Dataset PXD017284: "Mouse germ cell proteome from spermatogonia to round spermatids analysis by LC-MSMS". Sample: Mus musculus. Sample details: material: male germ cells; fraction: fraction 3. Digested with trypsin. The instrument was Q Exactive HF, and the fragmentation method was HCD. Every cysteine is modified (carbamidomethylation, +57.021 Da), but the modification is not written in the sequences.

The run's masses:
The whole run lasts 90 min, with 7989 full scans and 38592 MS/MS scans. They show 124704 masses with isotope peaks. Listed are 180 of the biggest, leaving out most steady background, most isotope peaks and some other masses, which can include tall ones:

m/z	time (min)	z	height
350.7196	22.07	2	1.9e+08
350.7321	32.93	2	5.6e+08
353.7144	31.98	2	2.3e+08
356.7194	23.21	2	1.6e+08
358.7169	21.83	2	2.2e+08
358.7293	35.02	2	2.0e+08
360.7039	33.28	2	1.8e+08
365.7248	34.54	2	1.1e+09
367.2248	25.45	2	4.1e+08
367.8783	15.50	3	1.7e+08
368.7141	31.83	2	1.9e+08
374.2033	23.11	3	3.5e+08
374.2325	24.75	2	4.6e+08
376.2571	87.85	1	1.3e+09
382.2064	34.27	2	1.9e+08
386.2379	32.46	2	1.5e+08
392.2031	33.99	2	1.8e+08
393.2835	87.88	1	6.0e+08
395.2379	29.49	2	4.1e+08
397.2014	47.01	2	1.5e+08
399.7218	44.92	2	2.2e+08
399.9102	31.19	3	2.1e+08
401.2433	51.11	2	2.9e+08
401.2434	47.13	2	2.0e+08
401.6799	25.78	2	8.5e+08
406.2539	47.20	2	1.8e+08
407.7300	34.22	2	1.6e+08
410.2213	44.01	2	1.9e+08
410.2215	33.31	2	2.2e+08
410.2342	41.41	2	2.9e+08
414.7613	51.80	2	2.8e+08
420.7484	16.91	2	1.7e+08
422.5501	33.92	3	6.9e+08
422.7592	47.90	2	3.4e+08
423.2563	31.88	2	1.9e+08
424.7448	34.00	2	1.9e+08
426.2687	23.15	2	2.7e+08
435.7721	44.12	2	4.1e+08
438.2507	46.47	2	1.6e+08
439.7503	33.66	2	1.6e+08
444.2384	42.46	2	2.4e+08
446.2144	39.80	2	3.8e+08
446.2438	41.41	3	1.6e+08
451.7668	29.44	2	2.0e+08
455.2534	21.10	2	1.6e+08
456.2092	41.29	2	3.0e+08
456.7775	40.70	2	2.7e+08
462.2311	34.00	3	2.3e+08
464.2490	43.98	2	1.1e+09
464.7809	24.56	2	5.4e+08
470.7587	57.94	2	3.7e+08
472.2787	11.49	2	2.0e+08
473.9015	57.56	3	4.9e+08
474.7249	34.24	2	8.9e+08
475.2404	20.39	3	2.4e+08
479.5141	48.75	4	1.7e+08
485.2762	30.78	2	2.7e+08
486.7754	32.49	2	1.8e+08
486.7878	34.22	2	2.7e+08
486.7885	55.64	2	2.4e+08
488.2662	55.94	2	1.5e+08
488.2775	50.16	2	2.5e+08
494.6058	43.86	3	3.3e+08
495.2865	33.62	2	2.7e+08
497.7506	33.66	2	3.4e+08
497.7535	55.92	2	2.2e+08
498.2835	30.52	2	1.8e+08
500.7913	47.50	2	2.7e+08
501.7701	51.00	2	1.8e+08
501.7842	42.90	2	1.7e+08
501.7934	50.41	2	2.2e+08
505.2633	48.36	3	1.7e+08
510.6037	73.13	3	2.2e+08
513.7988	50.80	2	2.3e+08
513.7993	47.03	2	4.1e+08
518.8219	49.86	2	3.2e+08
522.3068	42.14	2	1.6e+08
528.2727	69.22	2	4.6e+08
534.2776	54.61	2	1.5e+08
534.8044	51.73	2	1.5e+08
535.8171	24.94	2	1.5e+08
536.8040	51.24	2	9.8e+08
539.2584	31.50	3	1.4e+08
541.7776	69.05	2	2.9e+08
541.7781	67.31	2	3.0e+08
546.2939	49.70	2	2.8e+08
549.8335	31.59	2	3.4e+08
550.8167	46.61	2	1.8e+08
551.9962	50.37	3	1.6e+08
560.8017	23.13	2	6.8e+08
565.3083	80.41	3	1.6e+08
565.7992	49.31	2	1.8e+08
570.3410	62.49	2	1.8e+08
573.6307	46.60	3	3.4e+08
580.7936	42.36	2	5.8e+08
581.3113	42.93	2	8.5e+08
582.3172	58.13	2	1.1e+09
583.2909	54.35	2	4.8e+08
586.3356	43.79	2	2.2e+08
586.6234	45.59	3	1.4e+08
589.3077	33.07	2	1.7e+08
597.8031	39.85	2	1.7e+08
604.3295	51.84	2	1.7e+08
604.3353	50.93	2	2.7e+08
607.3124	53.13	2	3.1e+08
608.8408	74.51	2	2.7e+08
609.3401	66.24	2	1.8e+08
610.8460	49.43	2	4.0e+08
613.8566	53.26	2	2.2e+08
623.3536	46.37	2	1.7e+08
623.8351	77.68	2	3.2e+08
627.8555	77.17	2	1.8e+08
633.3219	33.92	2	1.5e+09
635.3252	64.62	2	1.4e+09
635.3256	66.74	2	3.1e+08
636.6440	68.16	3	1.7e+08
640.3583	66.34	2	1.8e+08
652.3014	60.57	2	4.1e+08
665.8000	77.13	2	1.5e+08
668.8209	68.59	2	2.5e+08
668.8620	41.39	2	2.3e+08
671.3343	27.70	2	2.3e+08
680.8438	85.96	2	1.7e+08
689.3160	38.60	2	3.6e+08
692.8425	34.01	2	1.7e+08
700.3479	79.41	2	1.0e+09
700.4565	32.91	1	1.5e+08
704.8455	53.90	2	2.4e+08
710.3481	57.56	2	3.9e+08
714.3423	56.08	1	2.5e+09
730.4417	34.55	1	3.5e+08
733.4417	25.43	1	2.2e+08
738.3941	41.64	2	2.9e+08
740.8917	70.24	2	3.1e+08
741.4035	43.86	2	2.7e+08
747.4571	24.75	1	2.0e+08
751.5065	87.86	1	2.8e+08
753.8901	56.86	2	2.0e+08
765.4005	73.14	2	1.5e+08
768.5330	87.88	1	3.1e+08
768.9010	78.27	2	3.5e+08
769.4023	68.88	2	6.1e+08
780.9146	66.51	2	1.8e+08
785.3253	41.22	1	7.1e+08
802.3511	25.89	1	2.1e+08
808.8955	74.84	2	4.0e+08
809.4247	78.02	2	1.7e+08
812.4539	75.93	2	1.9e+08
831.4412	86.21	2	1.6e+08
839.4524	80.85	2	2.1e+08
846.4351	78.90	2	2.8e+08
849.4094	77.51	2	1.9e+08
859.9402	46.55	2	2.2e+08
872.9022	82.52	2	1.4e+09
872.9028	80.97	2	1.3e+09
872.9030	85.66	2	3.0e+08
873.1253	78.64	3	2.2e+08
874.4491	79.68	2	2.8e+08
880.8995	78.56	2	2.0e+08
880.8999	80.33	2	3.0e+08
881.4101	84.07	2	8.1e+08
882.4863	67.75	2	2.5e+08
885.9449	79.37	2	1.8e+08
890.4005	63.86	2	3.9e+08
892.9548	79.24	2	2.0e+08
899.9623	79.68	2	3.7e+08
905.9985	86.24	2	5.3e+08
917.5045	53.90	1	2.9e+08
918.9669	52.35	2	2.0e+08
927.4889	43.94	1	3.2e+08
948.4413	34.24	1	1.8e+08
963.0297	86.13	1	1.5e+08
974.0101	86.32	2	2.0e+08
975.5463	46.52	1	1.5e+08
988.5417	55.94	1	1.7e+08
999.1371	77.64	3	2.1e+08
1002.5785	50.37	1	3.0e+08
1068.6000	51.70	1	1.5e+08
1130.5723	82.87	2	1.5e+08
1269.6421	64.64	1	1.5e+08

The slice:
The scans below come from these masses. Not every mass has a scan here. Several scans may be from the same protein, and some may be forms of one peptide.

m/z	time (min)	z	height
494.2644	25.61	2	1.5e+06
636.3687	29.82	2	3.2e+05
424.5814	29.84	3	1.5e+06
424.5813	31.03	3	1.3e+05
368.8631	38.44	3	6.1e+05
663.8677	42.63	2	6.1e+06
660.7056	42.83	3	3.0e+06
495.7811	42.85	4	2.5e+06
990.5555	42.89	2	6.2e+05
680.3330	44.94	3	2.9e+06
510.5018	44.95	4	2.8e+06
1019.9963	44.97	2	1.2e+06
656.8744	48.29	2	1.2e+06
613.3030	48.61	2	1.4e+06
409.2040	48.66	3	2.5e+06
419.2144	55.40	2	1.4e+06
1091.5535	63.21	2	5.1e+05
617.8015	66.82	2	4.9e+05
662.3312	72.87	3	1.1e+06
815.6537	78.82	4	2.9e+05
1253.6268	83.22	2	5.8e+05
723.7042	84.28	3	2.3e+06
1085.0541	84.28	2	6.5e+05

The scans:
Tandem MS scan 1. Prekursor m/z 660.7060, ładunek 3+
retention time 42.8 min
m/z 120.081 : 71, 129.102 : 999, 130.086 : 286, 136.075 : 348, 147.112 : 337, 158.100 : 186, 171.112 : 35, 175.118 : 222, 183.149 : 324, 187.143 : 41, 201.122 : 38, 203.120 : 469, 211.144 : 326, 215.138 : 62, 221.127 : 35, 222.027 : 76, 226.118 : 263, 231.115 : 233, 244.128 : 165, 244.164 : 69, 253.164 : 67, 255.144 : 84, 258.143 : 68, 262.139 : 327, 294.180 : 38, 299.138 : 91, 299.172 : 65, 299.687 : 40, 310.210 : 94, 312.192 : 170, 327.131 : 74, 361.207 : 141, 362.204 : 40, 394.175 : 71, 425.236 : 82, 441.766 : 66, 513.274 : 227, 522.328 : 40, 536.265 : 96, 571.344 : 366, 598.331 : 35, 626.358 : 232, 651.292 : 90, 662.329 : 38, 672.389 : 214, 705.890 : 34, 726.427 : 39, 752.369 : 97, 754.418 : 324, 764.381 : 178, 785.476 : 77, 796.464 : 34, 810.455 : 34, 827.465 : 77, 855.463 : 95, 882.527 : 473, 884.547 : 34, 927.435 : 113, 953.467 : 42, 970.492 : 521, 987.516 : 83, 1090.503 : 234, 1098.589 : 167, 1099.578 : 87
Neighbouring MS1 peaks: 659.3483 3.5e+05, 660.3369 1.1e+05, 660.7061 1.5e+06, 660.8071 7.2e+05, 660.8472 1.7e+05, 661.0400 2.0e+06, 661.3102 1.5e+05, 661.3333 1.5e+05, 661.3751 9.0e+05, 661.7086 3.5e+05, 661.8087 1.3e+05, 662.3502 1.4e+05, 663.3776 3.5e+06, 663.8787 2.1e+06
Likeliest peptide: LRNELQTDKPITPLVDK (prob. 99%)
Fragment ions: y1-H2O at 129.102, y1-NH3 at 130.086, y1 at 147.112, internal-PI-CO at 183.149, internal-IT-CO at 187.143, internal-PI at 211.144, internal-IT at 215.138, y2-H2O at 244.128, b2-NH3 at 253.164, y2 at 262.139, internal-PIT-H2O at 294.180, internal-PLV at 310.210, internal-PIT at 312.192, y3 at 361.207, internal-PLVD at 425.236, y8++ at 441.766, b4 at 513.274, internal-PITPL at 522.328, y5 at 571.344, b5 at 626.358, y6 at 672.389, a6 at 726.427, b6 at 754.418, y7 at 785.476, b14++ at 810.455, a7 at 827.465, b7 at 855.463, y8 at 882.527, b8-NH3 at 953.467, b8 at 970.492, b9 at 1098.589

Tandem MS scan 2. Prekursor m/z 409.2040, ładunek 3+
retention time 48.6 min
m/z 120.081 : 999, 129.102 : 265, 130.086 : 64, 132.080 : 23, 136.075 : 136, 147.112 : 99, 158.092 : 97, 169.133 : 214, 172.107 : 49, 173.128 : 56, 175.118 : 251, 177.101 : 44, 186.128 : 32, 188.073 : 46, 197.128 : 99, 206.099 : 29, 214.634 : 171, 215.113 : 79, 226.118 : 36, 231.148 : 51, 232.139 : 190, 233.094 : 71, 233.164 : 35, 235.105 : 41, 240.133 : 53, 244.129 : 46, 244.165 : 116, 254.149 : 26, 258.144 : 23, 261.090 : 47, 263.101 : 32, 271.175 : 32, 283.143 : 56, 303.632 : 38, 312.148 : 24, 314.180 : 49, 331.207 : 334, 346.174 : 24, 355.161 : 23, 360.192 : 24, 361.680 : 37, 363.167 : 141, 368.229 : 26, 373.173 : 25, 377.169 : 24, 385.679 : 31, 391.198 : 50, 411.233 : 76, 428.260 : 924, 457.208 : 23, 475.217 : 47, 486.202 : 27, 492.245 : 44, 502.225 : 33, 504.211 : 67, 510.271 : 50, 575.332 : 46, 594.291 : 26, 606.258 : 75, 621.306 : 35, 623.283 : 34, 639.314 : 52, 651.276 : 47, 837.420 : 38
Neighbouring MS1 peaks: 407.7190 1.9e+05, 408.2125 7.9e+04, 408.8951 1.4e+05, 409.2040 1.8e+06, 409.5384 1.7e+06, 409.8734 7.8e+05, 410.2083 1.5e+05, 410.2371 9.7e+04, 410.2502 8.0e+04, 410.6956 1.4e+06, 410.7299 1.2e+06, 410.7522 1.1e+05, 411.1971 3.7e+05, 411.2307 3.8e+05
Likeliest peptide: MEKDFFPVGR (prob. 99%)
Fragment ions: immonium F at 120.081, y1-NH3 at 158.092, internal-PV-CO at 169.133, y1 at 175.118, internal-PV at 197.128, y4++ at 214.634, y2-NH3 at 215.113, y2 at 232.139, a2 at 233.094, internal-DF-CO at 235.105, internal-EK-H2O at 240.133, internal-KD at 244.129, internal-PVG at 254.149, internal-EK at 258.144, b2 at 261.090, internal-DF at 263.101, y3-NH3 at 314.180, y3 at 331.207, internal-EKD-H2O at 355.161, internal-EKD at 373.173, internal-KDF at 391.198, y4-NH3 at 411.233, y4 at 428.260, b4-H2O at 486.202, b4 at 504.211, y5 at 575.332, a5 at 623.283, b5 at 651.276, y7 at 837.420

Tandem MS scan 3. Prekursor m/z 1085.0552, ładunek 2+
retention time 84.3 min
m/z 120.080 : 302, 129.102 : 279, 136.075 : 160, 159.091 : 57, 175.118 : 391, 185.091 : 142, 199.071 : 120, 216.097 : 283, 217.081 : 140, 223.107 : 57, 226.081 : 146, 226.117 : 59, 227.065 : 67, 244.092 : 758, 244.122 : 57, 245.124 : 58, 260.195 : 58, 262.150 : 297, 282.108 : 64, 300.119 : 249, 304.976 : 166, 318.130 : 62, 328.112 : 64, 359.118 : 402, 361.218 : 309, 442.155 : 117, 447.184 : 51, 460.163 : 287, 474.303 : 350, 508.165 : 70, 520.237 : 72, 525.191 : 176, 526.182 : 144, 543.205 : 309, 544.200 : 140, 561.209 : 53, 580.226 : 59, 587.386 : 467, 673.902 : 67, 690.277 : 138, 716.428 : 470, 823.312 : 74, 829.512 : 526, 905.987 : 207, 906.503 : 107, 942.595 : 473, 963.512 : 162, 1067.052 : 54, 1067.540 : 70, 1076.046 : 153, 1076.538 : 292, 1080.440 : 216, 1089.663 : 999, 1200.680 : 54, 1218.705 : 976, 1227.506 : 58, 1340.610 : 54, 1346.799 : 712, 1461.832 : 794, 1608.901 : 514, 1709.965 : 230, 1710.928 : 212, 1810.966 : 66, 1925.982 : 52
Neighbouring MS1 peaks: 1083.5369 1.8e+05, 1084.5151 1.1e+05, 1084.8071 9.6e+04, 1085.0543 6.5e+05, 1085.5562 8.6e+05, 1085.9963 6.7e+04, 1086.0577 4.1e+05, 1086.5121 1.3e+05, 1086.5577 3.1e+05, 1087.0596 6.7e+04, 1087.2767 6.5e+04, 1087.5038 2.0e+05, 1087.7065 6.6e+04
Likeliest peptide: NEDTTFDKEFLLELLVSR (prob. 99%)
Fragment ions: immonium F at 120.080, y1 at 175.118, internal-DT-H2O at 199.071, a2 at 216.097, internal-DT at 217.081, b2-H2O at 226.081, b2-NH3 at 227.065, b2 at 244.092, y2-NH3 at 245.124, y2 at 262.150, internal-DTT-H2O at 300.119, internal-DTT at 318.130, b3 at 359.118, y3 at 361.218, b4-H2O at 442.155, b4 at 460.163, y4 at 474.303, internal-FDKE at 520.237, b5-H2O at 543.205, b5 at 561.209, y5 at 587.386, y11++ at 673.902, b6-H2O at 690.277, y6 at 716.428, b7 at 823.312, y7 at 829.512, y15++ at 905.987, y8 at 942.595, y16++ at 963.512, parent-H2O++ at 1076.046, parent-NH3++ at 1076.538, b9 at 1080.440, y9 at 1089.663, y10-H2O at 1200.680, y10 at 1218.705, b10 at 1227.506, b11 at 1340.610, y11 at 1346.799, y12 at 1461.832, y13 at 1608.901, y15 at 1810.966

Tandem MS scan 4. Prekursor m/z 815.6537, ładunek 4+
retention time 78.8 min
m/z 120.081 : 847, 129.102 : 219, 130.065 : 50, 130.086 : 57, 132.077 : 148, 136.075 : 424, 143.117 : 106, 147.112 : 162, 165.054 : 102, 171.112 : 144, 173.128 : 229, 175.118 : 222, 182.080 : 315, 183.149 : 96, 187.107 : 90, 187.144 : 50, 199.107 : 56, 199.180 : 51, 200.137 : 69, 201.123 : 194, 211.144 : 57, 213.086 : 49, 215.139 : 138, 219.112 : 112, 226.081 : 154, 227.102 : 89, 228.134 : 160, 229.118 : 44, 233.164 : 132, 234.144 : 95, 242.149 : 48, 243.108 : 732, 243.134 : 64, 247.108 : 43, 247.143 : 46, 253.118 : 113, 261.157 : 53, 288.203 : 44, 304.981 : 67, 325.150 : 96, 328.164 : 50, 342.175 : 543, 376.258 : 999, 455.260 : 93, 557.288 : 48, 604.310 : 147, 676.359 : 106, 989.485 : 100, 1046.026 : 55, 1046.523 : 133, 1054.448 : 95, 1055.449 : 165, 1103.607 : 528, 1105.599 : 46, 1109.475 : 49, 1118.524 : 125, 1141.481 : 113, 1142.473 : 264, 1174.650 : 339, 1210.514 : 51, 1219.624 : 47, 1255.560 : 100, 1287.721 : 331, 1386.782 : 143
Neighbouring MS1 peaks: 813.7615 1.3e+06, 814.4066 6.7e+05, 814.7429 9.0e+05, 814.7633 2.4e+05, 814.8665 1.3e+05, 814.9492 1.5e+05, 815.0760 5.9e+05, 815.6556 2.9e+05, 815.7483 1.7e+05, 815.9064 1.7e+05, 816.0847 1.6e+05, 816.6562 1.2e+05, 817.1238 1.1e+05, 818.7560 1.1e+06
Likeliest peptide: SLSKEDLDTEILNLTLNTDLCHQPCISK with an M+2 precursor (prob. 60%); alternatively anything else (prob. 40%)
Fragment ions: y1-H2O at 129.102, y1-NH3 at 130.086, y1 at 147.112, a2 at 173.128, b2 at 201.123, y2 at 234.144, y5 at 604.310, b9 at 989.485, b10 at 1118.524

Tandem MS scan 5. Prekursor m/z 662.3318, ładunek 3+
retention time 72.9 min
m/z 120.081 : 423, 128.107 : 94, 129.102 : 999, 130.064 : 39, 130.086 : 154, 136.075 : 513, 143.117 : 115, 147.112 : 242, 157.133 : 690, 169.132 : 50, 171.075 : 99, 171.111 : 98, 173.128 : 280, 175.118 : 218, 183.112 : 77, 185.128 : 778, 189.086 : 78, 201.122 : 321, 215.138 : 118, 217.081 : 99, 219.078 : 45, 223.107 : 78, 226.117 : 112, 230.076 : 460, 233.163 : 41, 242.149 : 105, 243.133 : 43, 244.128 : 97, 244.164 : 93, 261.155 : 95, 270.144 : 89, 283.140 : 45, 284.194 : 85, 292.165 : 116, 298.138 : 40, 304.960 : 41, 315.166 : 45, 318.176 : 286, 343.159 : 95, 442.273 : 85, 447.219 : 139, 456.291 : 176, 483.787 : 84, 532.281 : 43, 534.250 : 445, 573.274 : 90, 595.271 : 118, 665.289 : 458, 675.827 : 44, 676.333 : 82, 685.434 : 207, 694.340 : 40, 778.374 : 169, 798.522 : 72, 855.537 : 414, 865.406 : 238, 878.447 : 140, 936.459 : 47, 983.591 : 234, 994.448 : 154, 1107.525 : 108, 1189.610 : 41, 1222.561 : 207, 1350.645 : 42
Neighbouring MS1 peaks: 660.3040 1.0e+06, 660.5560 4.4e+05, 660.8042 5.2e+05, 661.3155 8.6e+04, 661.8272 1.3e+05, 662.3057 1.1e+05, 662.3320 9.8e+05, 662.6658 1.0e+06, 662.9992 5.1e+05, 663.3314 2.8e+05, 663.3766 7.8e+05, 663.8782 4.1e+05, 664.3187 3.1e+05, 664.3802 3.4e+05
Likeliest peptide: LAVTSYKDIESLMSEGNK (prob. 99%)
Fragment ions: y1-H2O at 129.102, y1-NH3 at 130.086, immonium Y at 136.075, internal-AV-CO at 143.117, y1 at 147.112, a2 at 157.133, internal-TS-H2O at 171.075, internal-AV at 171.111, internal-VT-CO at 173.128, internal-VT-H2O at 183.112, b2 at 185.128, internal-TS at 189.086, internal-VT at 201.122, internal-IE-CO at 215.138, internal-ES at 217.081, internal-MS at 219.078, internal-IE at 243.133, y2-NH3 at 244.128, y2 at 261.155, b3 at 284.194, internal-YK at 292.165, y3 at 318.176, y4 at 447.219, y5 at 534.250, y6 at 665.289, y12++ at 675.827, y7 at 778.374, y8 at 865.406, y17++ at 936.459, y9 at 994.448, y10 at 1107.525, b11-H2O at 1189.610, y11 at 1222.561, y12 at 1350.645

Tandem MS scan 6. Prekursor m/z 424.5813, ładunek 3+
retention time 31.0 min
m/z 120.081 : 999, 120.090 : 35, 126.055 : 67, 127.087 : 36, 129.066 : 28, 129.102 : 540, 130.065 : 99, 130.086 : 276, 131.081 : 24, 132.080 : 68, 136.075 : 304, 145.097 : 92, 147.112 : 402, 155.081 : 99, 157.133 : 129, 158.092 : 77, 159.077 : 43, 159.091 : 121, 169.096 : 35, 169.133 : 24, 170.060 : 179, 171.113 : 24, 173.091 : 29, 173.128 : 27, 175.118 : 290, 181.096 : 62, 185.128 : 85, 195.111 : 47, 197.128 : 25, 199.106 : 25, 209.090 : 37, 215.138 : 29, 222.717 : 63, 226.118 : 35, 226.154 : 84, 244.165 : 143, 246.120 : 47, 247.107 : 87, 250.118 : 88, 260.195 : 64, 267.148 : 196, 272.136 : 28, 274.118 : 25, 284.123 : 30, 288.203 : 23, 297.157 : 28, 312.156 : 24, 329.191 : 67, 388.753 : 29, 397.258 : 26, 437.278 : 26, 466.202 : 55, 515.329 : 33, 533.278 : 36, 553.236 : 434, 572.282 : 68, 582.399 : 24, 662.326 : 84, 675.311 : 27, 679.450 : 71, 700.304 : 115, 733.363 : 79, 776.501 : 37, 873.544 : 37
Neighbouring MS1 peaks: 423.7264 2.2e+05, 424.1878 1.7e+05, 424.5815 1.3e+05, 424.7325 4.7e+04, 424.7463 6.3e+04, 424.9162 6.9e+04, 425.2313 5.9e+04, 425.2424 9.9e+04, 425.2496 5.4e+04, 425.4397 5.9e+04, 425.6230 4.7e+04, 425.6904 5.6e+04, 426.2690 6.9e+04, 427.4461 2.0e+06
Likeliest peptide: ATEPPPPPKIPK (prob. 99%)
Fragment ions: y1-H2O at 129.102, y1-NH3 at 130.086, a2 at 145.097, y1 at 147.112, b2-H2O at 155.081, b2 at 173.091, y2-H2O at 226.154, y2 at 244.165, b3-H2O at 284.123, y7++ at 388.753, y8++ at 437.278, y5 at 582.399, y6 at 679.450, y7 at 776.501, y8 at 873.544

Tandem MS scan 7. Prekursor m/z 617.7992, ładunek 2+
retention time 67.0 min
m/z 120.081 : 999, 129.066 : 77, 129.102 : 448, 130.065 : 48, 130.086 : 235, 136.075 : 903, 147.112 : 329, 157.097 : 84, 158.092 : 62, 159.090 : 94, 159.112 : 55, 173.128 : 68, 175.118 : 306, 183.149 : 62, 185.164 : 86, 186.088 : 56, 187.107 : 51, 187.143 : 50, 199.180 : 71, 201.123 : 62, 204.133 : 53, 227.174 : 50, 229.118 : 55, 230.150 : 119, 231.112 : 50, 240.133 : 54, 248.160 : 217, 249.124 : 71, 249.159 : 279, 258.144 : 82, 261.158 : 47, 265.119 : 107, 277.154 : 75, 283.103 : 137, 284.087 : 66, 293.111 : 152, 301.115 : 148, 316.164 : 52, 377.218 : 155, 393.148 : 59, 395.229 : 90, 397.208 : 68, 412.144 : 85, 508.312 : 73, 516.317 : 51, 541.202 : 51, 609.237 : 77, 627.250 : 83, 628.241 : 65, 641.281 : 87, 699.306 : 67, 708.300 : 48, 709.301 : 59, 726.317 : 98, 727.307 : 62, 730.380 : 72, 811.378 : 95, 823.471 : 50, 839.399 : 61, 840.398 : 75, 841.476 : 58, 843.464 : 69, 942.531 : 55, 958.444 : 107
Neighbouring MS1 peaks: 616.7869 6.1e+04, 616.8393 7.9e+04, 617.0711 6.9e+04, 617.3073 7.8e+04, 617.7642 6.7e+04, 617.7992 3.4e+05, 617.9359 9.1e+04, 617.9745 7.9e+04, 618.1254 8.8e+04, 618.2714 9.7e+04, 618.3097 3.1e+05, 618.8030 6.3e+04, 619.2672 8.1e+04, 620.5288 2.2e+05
Likeliest peptide: LYFGLDEYSK (prob. 99%)
Fragment ions: immonium F at 120.081, y1-H2O at 129.102, y1-NH3 at 130.086, immonium Y at 136.075, y1 at 147.112, internal-LD-CO at 201.123, internal-LD at 229.118, a2 at 249.159, internal-EY-CO at 265.119, b2 at 277.154, internal-EY at 293.111, y3 at 397.208, y5 at 641.281, y7 at 811.378, y8 at 958.444

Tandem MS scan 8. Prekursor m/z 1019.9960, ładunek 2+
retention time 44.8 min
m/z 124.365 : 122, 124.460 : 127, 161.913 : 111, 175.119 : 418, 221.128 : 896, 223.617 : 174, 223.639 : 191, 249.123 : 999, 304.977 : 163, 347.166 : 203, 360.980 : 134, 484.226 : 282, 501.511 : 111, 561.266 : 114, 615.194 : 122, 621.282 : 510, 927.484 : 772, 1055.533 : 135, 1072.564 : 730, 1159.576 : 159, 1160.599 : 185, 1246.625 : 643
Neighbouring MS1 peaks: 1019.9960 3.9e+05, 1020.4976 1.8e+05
Likeliest peptide: TFVN(+0.98)GSSVSSPIQLHHGDR (prob. 90%)
Fragment ions: y1 at 175.119, a2 at 221.128, b2 at 249.123, y3 at 347.166, y4 at 484.226, y5 at 621.282, y9-NH3 at 1055.533, y9 at 1072.564, y11 at 1246.625

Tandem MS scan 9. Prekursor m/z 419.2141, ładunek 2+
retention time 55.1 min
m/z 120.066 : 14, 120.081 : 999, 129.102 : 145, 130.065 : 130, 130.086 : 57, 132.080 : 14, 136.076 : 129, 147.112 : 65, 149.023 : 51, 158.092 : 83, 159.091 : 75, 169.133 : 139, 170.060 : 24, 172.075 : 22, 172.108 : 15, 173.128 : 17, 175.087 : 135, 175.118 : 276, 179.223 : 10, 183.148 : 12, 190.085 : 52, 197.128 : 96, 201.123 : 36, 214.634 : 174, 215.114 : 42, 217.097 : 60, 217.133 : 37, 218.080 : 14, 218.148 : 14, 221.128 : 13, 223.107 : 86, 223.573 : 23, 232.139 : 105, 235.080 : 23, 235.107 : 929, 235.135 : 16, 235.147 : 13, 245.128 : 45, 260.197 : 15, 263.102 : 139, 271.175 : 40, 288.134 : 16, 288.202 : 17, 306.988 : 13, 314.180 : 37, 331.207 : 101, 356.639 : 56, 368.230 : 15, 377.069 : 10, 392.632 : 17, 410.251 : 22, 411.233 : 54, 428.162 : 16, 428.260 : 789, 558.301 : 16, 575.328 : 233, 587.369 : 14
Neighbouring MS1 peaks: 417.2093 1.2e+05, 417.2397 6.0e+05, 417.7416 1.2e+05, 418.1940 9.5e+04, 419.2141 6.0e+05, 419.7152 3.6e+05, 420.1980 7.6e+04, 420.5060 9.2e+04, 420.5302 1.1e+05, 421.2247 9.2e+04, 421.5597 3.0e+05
Relative to scan 2, the neutral mass is about 388.18 Da lighter. The peaks in common include that scan's y1, y2, y3, y4, y4++ and y5. Shifted by that mass: scan 2's b5 to 263.102 (b2 here).
Likeliest peptide: DFFPVGR (prob. 98%)
Fragment ions: immonium F at 120.081, y1-NH3 at 158.092, internal-PV-CO at 169.133, y1 at 175.118, internal-PV at 197.128, y4++ at 214.634, y2-NH3 at 215.114, internal-FP-CO at 217.133, y2 at 232.139, a2 at 235.107, internal-FP at 245.128, b2 at 263.102, y3-NH3 at 314.180, y3 at 331.207, y4-H2O at 410.251, y4-NH3 at 411.233, y4 at 428.260, y5-NH3 at 558.301, y5 at 575.328

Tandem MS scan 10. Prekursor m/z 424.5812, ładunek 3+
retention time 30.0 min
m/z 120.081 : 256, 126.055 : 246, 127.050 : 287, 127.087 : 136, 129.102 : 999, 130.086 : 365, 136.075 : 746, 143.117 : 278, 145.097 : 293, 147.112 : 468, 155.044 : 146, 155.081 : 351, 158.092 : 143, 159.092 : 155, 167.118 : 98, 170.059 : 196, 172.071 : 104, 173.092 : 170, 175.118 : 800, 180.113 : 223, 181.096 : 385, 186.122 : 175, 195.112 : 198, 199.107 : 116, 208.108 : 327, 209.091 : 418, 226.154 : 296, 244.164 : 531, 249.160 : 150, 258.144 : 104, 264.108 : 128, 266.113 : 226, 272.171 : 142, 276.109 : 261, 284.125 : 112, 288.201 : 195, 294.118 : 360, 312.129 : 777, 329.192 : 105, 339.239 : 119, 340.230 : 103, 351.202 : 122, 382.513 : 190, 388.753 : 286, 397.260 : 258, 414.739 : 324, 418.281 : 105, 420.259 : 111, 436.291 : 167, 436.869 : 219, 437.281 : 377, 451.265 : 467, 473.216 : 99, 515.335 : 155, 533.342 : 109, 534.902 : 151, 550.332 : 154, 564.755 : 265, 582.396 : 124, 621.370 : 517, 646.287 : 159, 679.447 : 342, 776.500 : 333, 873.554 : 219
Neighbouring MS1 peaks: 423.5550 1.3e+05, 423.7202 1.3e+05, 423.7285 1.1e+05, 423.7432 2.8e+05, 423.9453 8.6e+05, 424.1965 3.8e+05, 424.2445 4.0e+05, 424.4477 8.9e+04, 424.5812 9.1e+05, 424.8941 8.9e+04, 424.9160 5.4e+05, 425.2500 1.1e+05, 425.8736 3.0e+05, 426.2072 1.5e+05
The same precursor as scan 6. Recurring here: scan 6's y1, y2, y5, y6, y7, y7++, y8 and y8++.
Likeliest peptide: ATEPPPPPKIPK (prob. 99%)
Fragment ions: y1-H2O at 129.102, y1-NH3 at 130.086, a2 at 145.097, y1 at 147.112, b2-H2O at 155.081, b2 at 173.092, y2-H2O at 226.154, y2 at 244.164, b3-H2O at 284.125, y3-H2O at 339.239, y6++ at 340.230, y7++ at 388.753, internal-PPPK at 420.259, internal-PPKI at 436.291, y8++ at 437.281, internal-PPPKI at 533.342, y10++ at 550.332, y5 at 582.396, y6 at 679.447, y7 at 776.500, y8 at 873.554

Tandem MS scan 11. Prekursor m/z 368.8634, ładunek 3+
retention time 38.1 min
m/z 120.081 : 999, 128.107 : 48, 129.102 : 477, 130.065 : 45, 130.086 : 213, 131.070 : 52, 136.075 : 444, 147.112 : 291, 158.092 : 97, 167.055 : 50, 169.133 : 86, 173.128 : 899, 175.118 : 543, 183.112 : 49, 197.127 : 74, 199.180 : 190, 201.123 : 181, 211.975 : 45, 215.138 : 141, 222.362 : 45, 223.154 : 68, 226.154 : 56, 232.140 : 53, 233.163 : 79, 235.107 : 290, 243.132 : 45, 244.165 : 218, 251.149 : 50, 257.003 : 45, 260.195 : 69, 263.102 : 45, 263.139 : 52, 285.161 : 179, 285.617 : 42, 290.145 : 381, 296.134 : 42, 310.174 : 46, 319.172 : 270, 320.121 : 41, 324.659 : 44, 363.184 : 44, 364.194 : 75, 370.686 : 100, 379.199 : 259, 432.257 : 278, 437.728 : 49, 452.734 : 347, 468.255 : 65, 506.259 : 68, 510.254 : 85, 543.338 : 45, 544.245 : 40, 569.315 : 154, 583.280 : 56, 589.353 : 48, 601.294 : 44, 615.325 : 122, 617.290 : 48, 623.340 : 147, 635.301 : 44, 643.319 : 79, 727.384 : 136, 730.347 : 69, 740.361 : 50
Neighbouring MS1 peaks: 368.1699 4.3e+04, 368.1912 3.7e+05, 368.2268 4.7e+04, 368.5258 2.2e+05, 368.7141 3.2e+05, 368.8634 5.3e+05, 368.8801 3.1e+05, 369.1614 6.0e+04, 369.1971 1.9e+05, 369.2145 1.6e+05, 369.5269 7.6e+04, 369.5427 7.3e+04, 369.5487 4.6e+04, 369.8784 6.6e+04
Likeliest peptide: SLFPVRDDR (prob. 95%)
Fragment ions: immonium F at 120.081, y1-NH3 at 158.092, internal-PV-CO at 169.133, a2 at 173.128, y1 at 175.118, b2-H2O at 183.112, internal-PV at 197.127, b2 at 201.123, y2 at 290.145, parent-NH3+++ at 363.184, y6-NH3++ at 370.686, y6++ at 379.199, y7++ at 452.734, internal-PVRD at 468.255, y4-NH3 at 544.245, internal-PVRDD at 583.280, y5-NH3 at 643.319, y6-NH3 at 740.361

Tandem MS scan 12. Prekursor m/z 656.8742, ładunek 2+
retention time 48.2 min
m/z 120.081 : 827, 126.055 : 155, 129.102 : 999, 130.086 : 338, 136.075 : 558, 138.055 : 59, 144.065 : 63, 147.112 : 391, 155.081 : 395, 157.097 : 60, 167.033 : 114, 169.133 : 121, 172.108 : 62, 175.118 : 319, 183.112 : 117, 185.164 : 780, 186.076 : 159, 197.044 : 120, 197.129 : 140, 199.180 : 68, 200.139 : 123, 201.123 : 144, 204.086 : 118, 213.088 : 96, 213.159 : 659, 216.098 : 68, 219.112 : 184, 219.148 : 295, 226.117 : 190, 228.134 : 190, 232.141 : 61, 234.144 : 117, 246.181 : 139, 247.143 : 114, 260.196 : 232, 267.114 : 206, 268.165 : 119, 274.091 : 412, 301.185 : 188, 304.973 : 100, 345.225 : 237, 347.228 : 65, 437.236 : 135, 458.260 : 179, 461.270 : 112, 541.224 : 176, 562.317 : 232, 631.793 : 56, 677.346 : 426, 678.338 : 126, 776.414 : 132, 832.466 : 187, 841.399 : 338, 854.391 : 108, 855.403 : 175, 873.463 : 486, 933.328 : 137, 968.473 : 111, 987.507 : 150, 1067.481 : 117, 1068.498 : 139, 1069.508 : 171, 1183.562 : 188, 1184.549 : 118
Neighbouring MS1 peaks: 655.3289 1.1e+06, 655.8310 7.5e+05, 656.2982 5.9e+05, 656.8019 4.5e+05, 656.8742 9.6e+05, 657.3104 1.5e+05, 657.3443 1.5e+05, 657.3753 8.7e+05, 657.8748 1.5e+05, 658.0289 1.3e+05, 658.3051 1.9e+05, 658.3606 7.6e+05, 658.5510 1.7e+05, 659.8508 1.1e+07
Likeliest peptide: VILNPVN(+0.98)TNLSK (prob. 99%)
Fragment ions: y1-H2O at 129.102, y1-NH3 at 130.086, y1 at 147.112, a2 at 185.164, b2 at 213.159, y2 at 234.144, y3 at 347.228, y8++ at 437.236, y4 at 461.270, y5 at 562.317, y6 at 677.346, y7 at 776.414, y8 at 873.463, y9 at 987.507

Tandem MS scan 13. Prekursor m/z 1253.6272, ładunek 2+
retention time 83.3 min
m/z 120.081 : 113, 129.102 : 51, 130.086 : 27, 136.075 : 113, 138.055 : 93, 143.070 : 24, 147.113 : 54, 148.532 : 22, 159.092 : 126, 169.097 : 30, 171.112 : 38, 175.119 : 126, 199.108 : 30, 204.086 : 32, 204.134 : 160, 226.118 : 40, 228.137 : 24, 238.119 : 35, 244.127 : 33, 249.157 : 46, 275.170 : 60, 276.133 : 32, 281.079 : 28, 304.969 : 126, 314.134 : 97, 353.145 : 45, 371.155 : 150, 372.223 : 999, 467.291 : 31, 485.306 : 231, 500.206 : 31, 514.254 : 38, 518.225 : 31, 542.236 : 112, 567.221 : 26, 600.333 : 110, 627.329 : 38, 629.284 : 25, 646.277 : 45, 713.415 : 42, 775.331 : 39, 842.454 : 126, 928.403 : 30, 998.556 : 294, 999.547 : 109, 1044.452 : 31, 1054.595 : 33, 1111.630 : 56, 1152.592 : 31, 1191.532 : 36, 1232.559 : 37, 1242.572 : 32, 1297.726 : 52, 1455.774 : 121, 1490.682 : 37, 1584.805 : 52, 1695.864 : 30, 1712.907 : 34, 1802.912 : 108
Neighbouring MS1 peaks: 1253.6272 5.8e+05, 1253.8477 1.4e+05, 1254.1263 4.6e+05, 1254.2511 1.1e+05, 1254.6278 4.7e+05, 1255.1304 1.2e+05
Likeliest peptide: YIGPTDFQEGTWIGVELDLPAGK (prob. 99%)
Fragment ions: immonium F at 120.081, y1-H2O at 129.102, y1-NH3 at 130.086, immonium Y at 136.075, y1 at 147.113, immonium W at 159.092, internal-PA at 169.097, internal-IG at 171.112, internal-PT at 199.108, y2 at 204.134, internal-PAG at 226.118, a2 at 249.157, y3 at 275.170, internal-FQ at 276.133, internal-PTD at 314.134, internal-GPTD at 371.155, y4 at 372.223, y5 at 485.306, y6 at 600.333, b6-H2O at 629.284, y7 at 713.415, y8 at 842.454, y10 at 998.556, y11 at 1111.630, b11-H2O at 1191.532, y12 at 1297.726, y14 at 1455.774, b13-H2O at 1490.682, y15 at 1584.805, y16-NH3 at 1695.864

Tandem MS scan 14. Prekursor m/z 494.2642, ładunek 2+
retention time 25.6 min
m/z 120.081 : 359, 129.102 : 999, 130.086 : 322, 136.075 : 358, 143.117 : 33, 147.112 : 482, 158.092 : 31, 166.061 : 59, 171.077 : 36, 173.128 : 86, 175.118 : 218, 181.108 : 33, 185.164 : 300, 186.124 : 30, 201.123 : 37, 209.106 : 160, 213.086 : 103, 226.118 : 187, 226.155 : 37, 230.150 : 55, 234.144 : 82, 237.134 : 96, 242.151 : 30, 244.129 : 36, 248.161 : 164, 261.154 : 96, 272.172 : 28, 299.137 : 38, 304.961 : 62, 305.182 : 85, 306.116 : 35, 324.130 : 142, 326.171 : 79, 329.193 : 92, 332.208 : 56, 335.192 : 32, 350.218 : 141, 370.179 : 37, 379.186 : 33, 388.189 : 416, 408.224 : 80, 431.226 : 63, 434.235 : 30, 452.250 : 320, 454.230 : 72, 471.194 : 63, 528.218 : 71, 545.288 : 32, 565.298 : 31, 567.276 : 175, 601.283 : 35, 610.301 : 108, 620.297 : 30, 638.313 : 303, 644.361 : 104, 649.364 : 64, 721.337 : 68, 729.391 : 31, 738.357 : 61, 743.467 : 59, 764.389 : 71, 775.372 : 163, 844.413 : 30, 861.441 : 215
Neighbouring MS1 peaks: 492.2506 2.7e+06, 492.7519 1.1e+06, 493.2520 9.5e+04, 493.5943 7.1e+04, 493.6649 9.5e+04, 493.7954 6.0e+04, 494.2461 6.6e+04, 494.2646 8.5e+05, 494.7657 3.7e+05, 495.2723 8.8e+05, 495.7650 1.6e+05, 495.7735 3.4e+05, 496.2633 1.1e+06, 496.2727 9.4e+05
Likeliest peptide: LVHAN(+0.98)FGTK (prob. 99%)
Fragment ions: immonium F at 120.081, y1-H2O at 129.102, y1-NH3 at 130.086, y1 at 147.112, a2 at 185.164, y2-H2O at 230.150, internal-VH at 237.134, y2 at 248.161, y3 at 305.182, internal-HAN(+0.98) at 324.130, b3-H2O at 332.208, b3 at 350.218, y7-H2O++ at 379.186, y7++ at 388.189, y4-H2O at 434.235, y4 at 452.250, y5 at 567.276, y6-H2O at 620.297, y6 at 638.313, y7 at 775.372

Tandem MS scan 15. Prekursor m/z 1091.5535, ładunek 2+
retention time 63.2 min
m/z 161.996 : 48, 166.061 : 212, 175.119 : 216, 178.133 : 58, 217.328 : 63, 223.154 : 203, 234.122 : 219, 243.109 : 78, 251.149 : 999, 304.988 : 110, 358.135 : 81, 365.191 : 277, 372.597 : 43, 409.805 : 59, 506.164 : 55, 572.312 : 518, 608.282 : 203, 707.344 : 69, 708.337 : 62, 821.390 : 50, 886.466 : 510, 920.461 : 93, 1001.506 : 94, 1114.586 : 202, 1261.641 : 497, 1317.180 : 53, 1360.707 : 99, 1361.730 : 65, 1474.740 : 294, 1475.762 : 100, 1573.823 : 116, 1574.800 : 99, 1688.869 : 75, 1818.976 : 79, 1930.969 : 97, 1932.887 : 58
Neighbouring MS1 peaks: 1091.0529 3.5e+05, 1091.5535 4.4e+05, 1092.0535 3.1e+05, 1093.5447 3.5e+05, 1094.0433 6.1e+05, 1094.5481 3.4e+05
Likeliest peptide: LHNQDVNVFLDSNLPQATR with an M+1 precursor (prob. 99%)
Fragment ions: y1 at 175.119, a2 at 223.154, internal-NQ at 243.109, b2 at 251.149, internal-NQD at 358.135, b3 at 365.191, y5 at 572.312, b5 at 608.282, b6 at 707.344, b7 at 821.390, y8 at 886.466, b8 at 920.461, y9 at 1001.506, y10 at 1114.586, y11 at 1261.641, y12 at 1360.707, y13 at 1474.740, y14 at 1573.823, y15 at 1688.869, y17 at 1930.969

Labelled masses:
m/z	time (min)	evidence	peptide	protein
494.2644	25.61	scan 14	LVHAN(+0.98)FGTK	Tfrc
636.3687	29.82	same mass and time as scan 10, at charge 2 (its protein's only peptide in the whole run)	ATEPPPPPKIPK	Ccnk (rests on one peptide)
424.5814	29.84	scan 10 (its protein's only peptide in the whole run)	ATEPPPPPKIPK	Ccnk (rests on one peptide)
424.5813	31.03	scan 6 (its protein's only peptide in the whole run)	ATEPPPPPKIPK	Ccnk (rests on one peptide)
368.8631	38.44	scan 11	SLFPVRDDR	Kif13b
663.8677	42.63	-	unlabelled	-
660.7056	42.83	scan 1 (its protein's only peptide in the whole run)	LRNELQTDKPITPLVDK	Armt1 (rests on one peptide)
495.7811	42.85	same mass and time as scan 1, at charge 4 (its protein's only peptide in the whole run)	LRNELQTDKPITPLVDK	Armt1 (rests on one peptide)
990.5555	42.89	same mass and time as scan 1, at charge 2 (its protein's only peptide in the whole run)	LRNELQTDKPITPLVDK	Armt1 (rests on one peptide)
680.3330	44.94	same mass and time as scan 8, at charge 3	TFVN(+0.98)GSSVSSPIQLHHGDR	Kif13b
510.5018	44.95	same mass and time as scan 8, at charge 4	TFVN(+0.98)GSSVSSPIQLHHGDR	Kif13b
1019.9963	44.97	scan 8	TFVN(+0.98)GSSVSSPIQLHHGDR	Kif13b
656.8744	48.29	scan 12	VILNPVN(+0.98)TNLSK	Kif13b
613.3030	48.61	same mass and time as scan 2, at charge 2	MEKDFFPVGR	Cryzl1
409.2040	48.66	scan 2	MEKDFFPVGR	Cryzl1
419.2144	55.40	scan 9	DFFPVGR	Cryzl1
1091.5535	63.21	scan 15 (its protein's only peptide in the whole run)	LHNQDVNVFLDSNLPQATR with an M+1 precursor	Swt1 (rests on one peptide)
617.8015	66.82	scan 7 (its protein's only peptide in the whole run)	LYFGLDEYSK	Greb1l (rests on one peptide)
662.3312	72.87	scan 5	LAVTSYKDIESLMSEGNK	Kif13b
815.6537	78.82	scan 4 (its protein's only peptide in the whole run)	SLSKEDLDTEILNLTLNTDLCHQPCISK with an M+2 precursor (uncertain)	Swt1, if the peptide is right (rests on one peptide)
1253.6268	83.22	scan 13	YIGPTDFQEGTWIGVELDLPAGK	Kif13b
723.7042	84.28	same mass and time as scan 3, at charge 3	NEDTTFDKEFLLELLVSR	Aqr
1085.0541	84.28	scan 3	NEDTTFDKEFLLELLVSR	Aqr

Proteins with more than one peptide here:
- Scans 2 and 9: 2 peptides of Quinone oxidoreductase-like protein 1 (Cryzl1, Q921W4). These scans cover residues 55-64 of its 348 residues.
- Scans 5, 8, 11, 12 and 13: 5 peptides of Kinesin family member 13B (Kif13b, A0A286YCV9). These scans cover residues 35-46, 189-206, 513-531, 1467-1475 and 1739-1761 of its 1847 residues.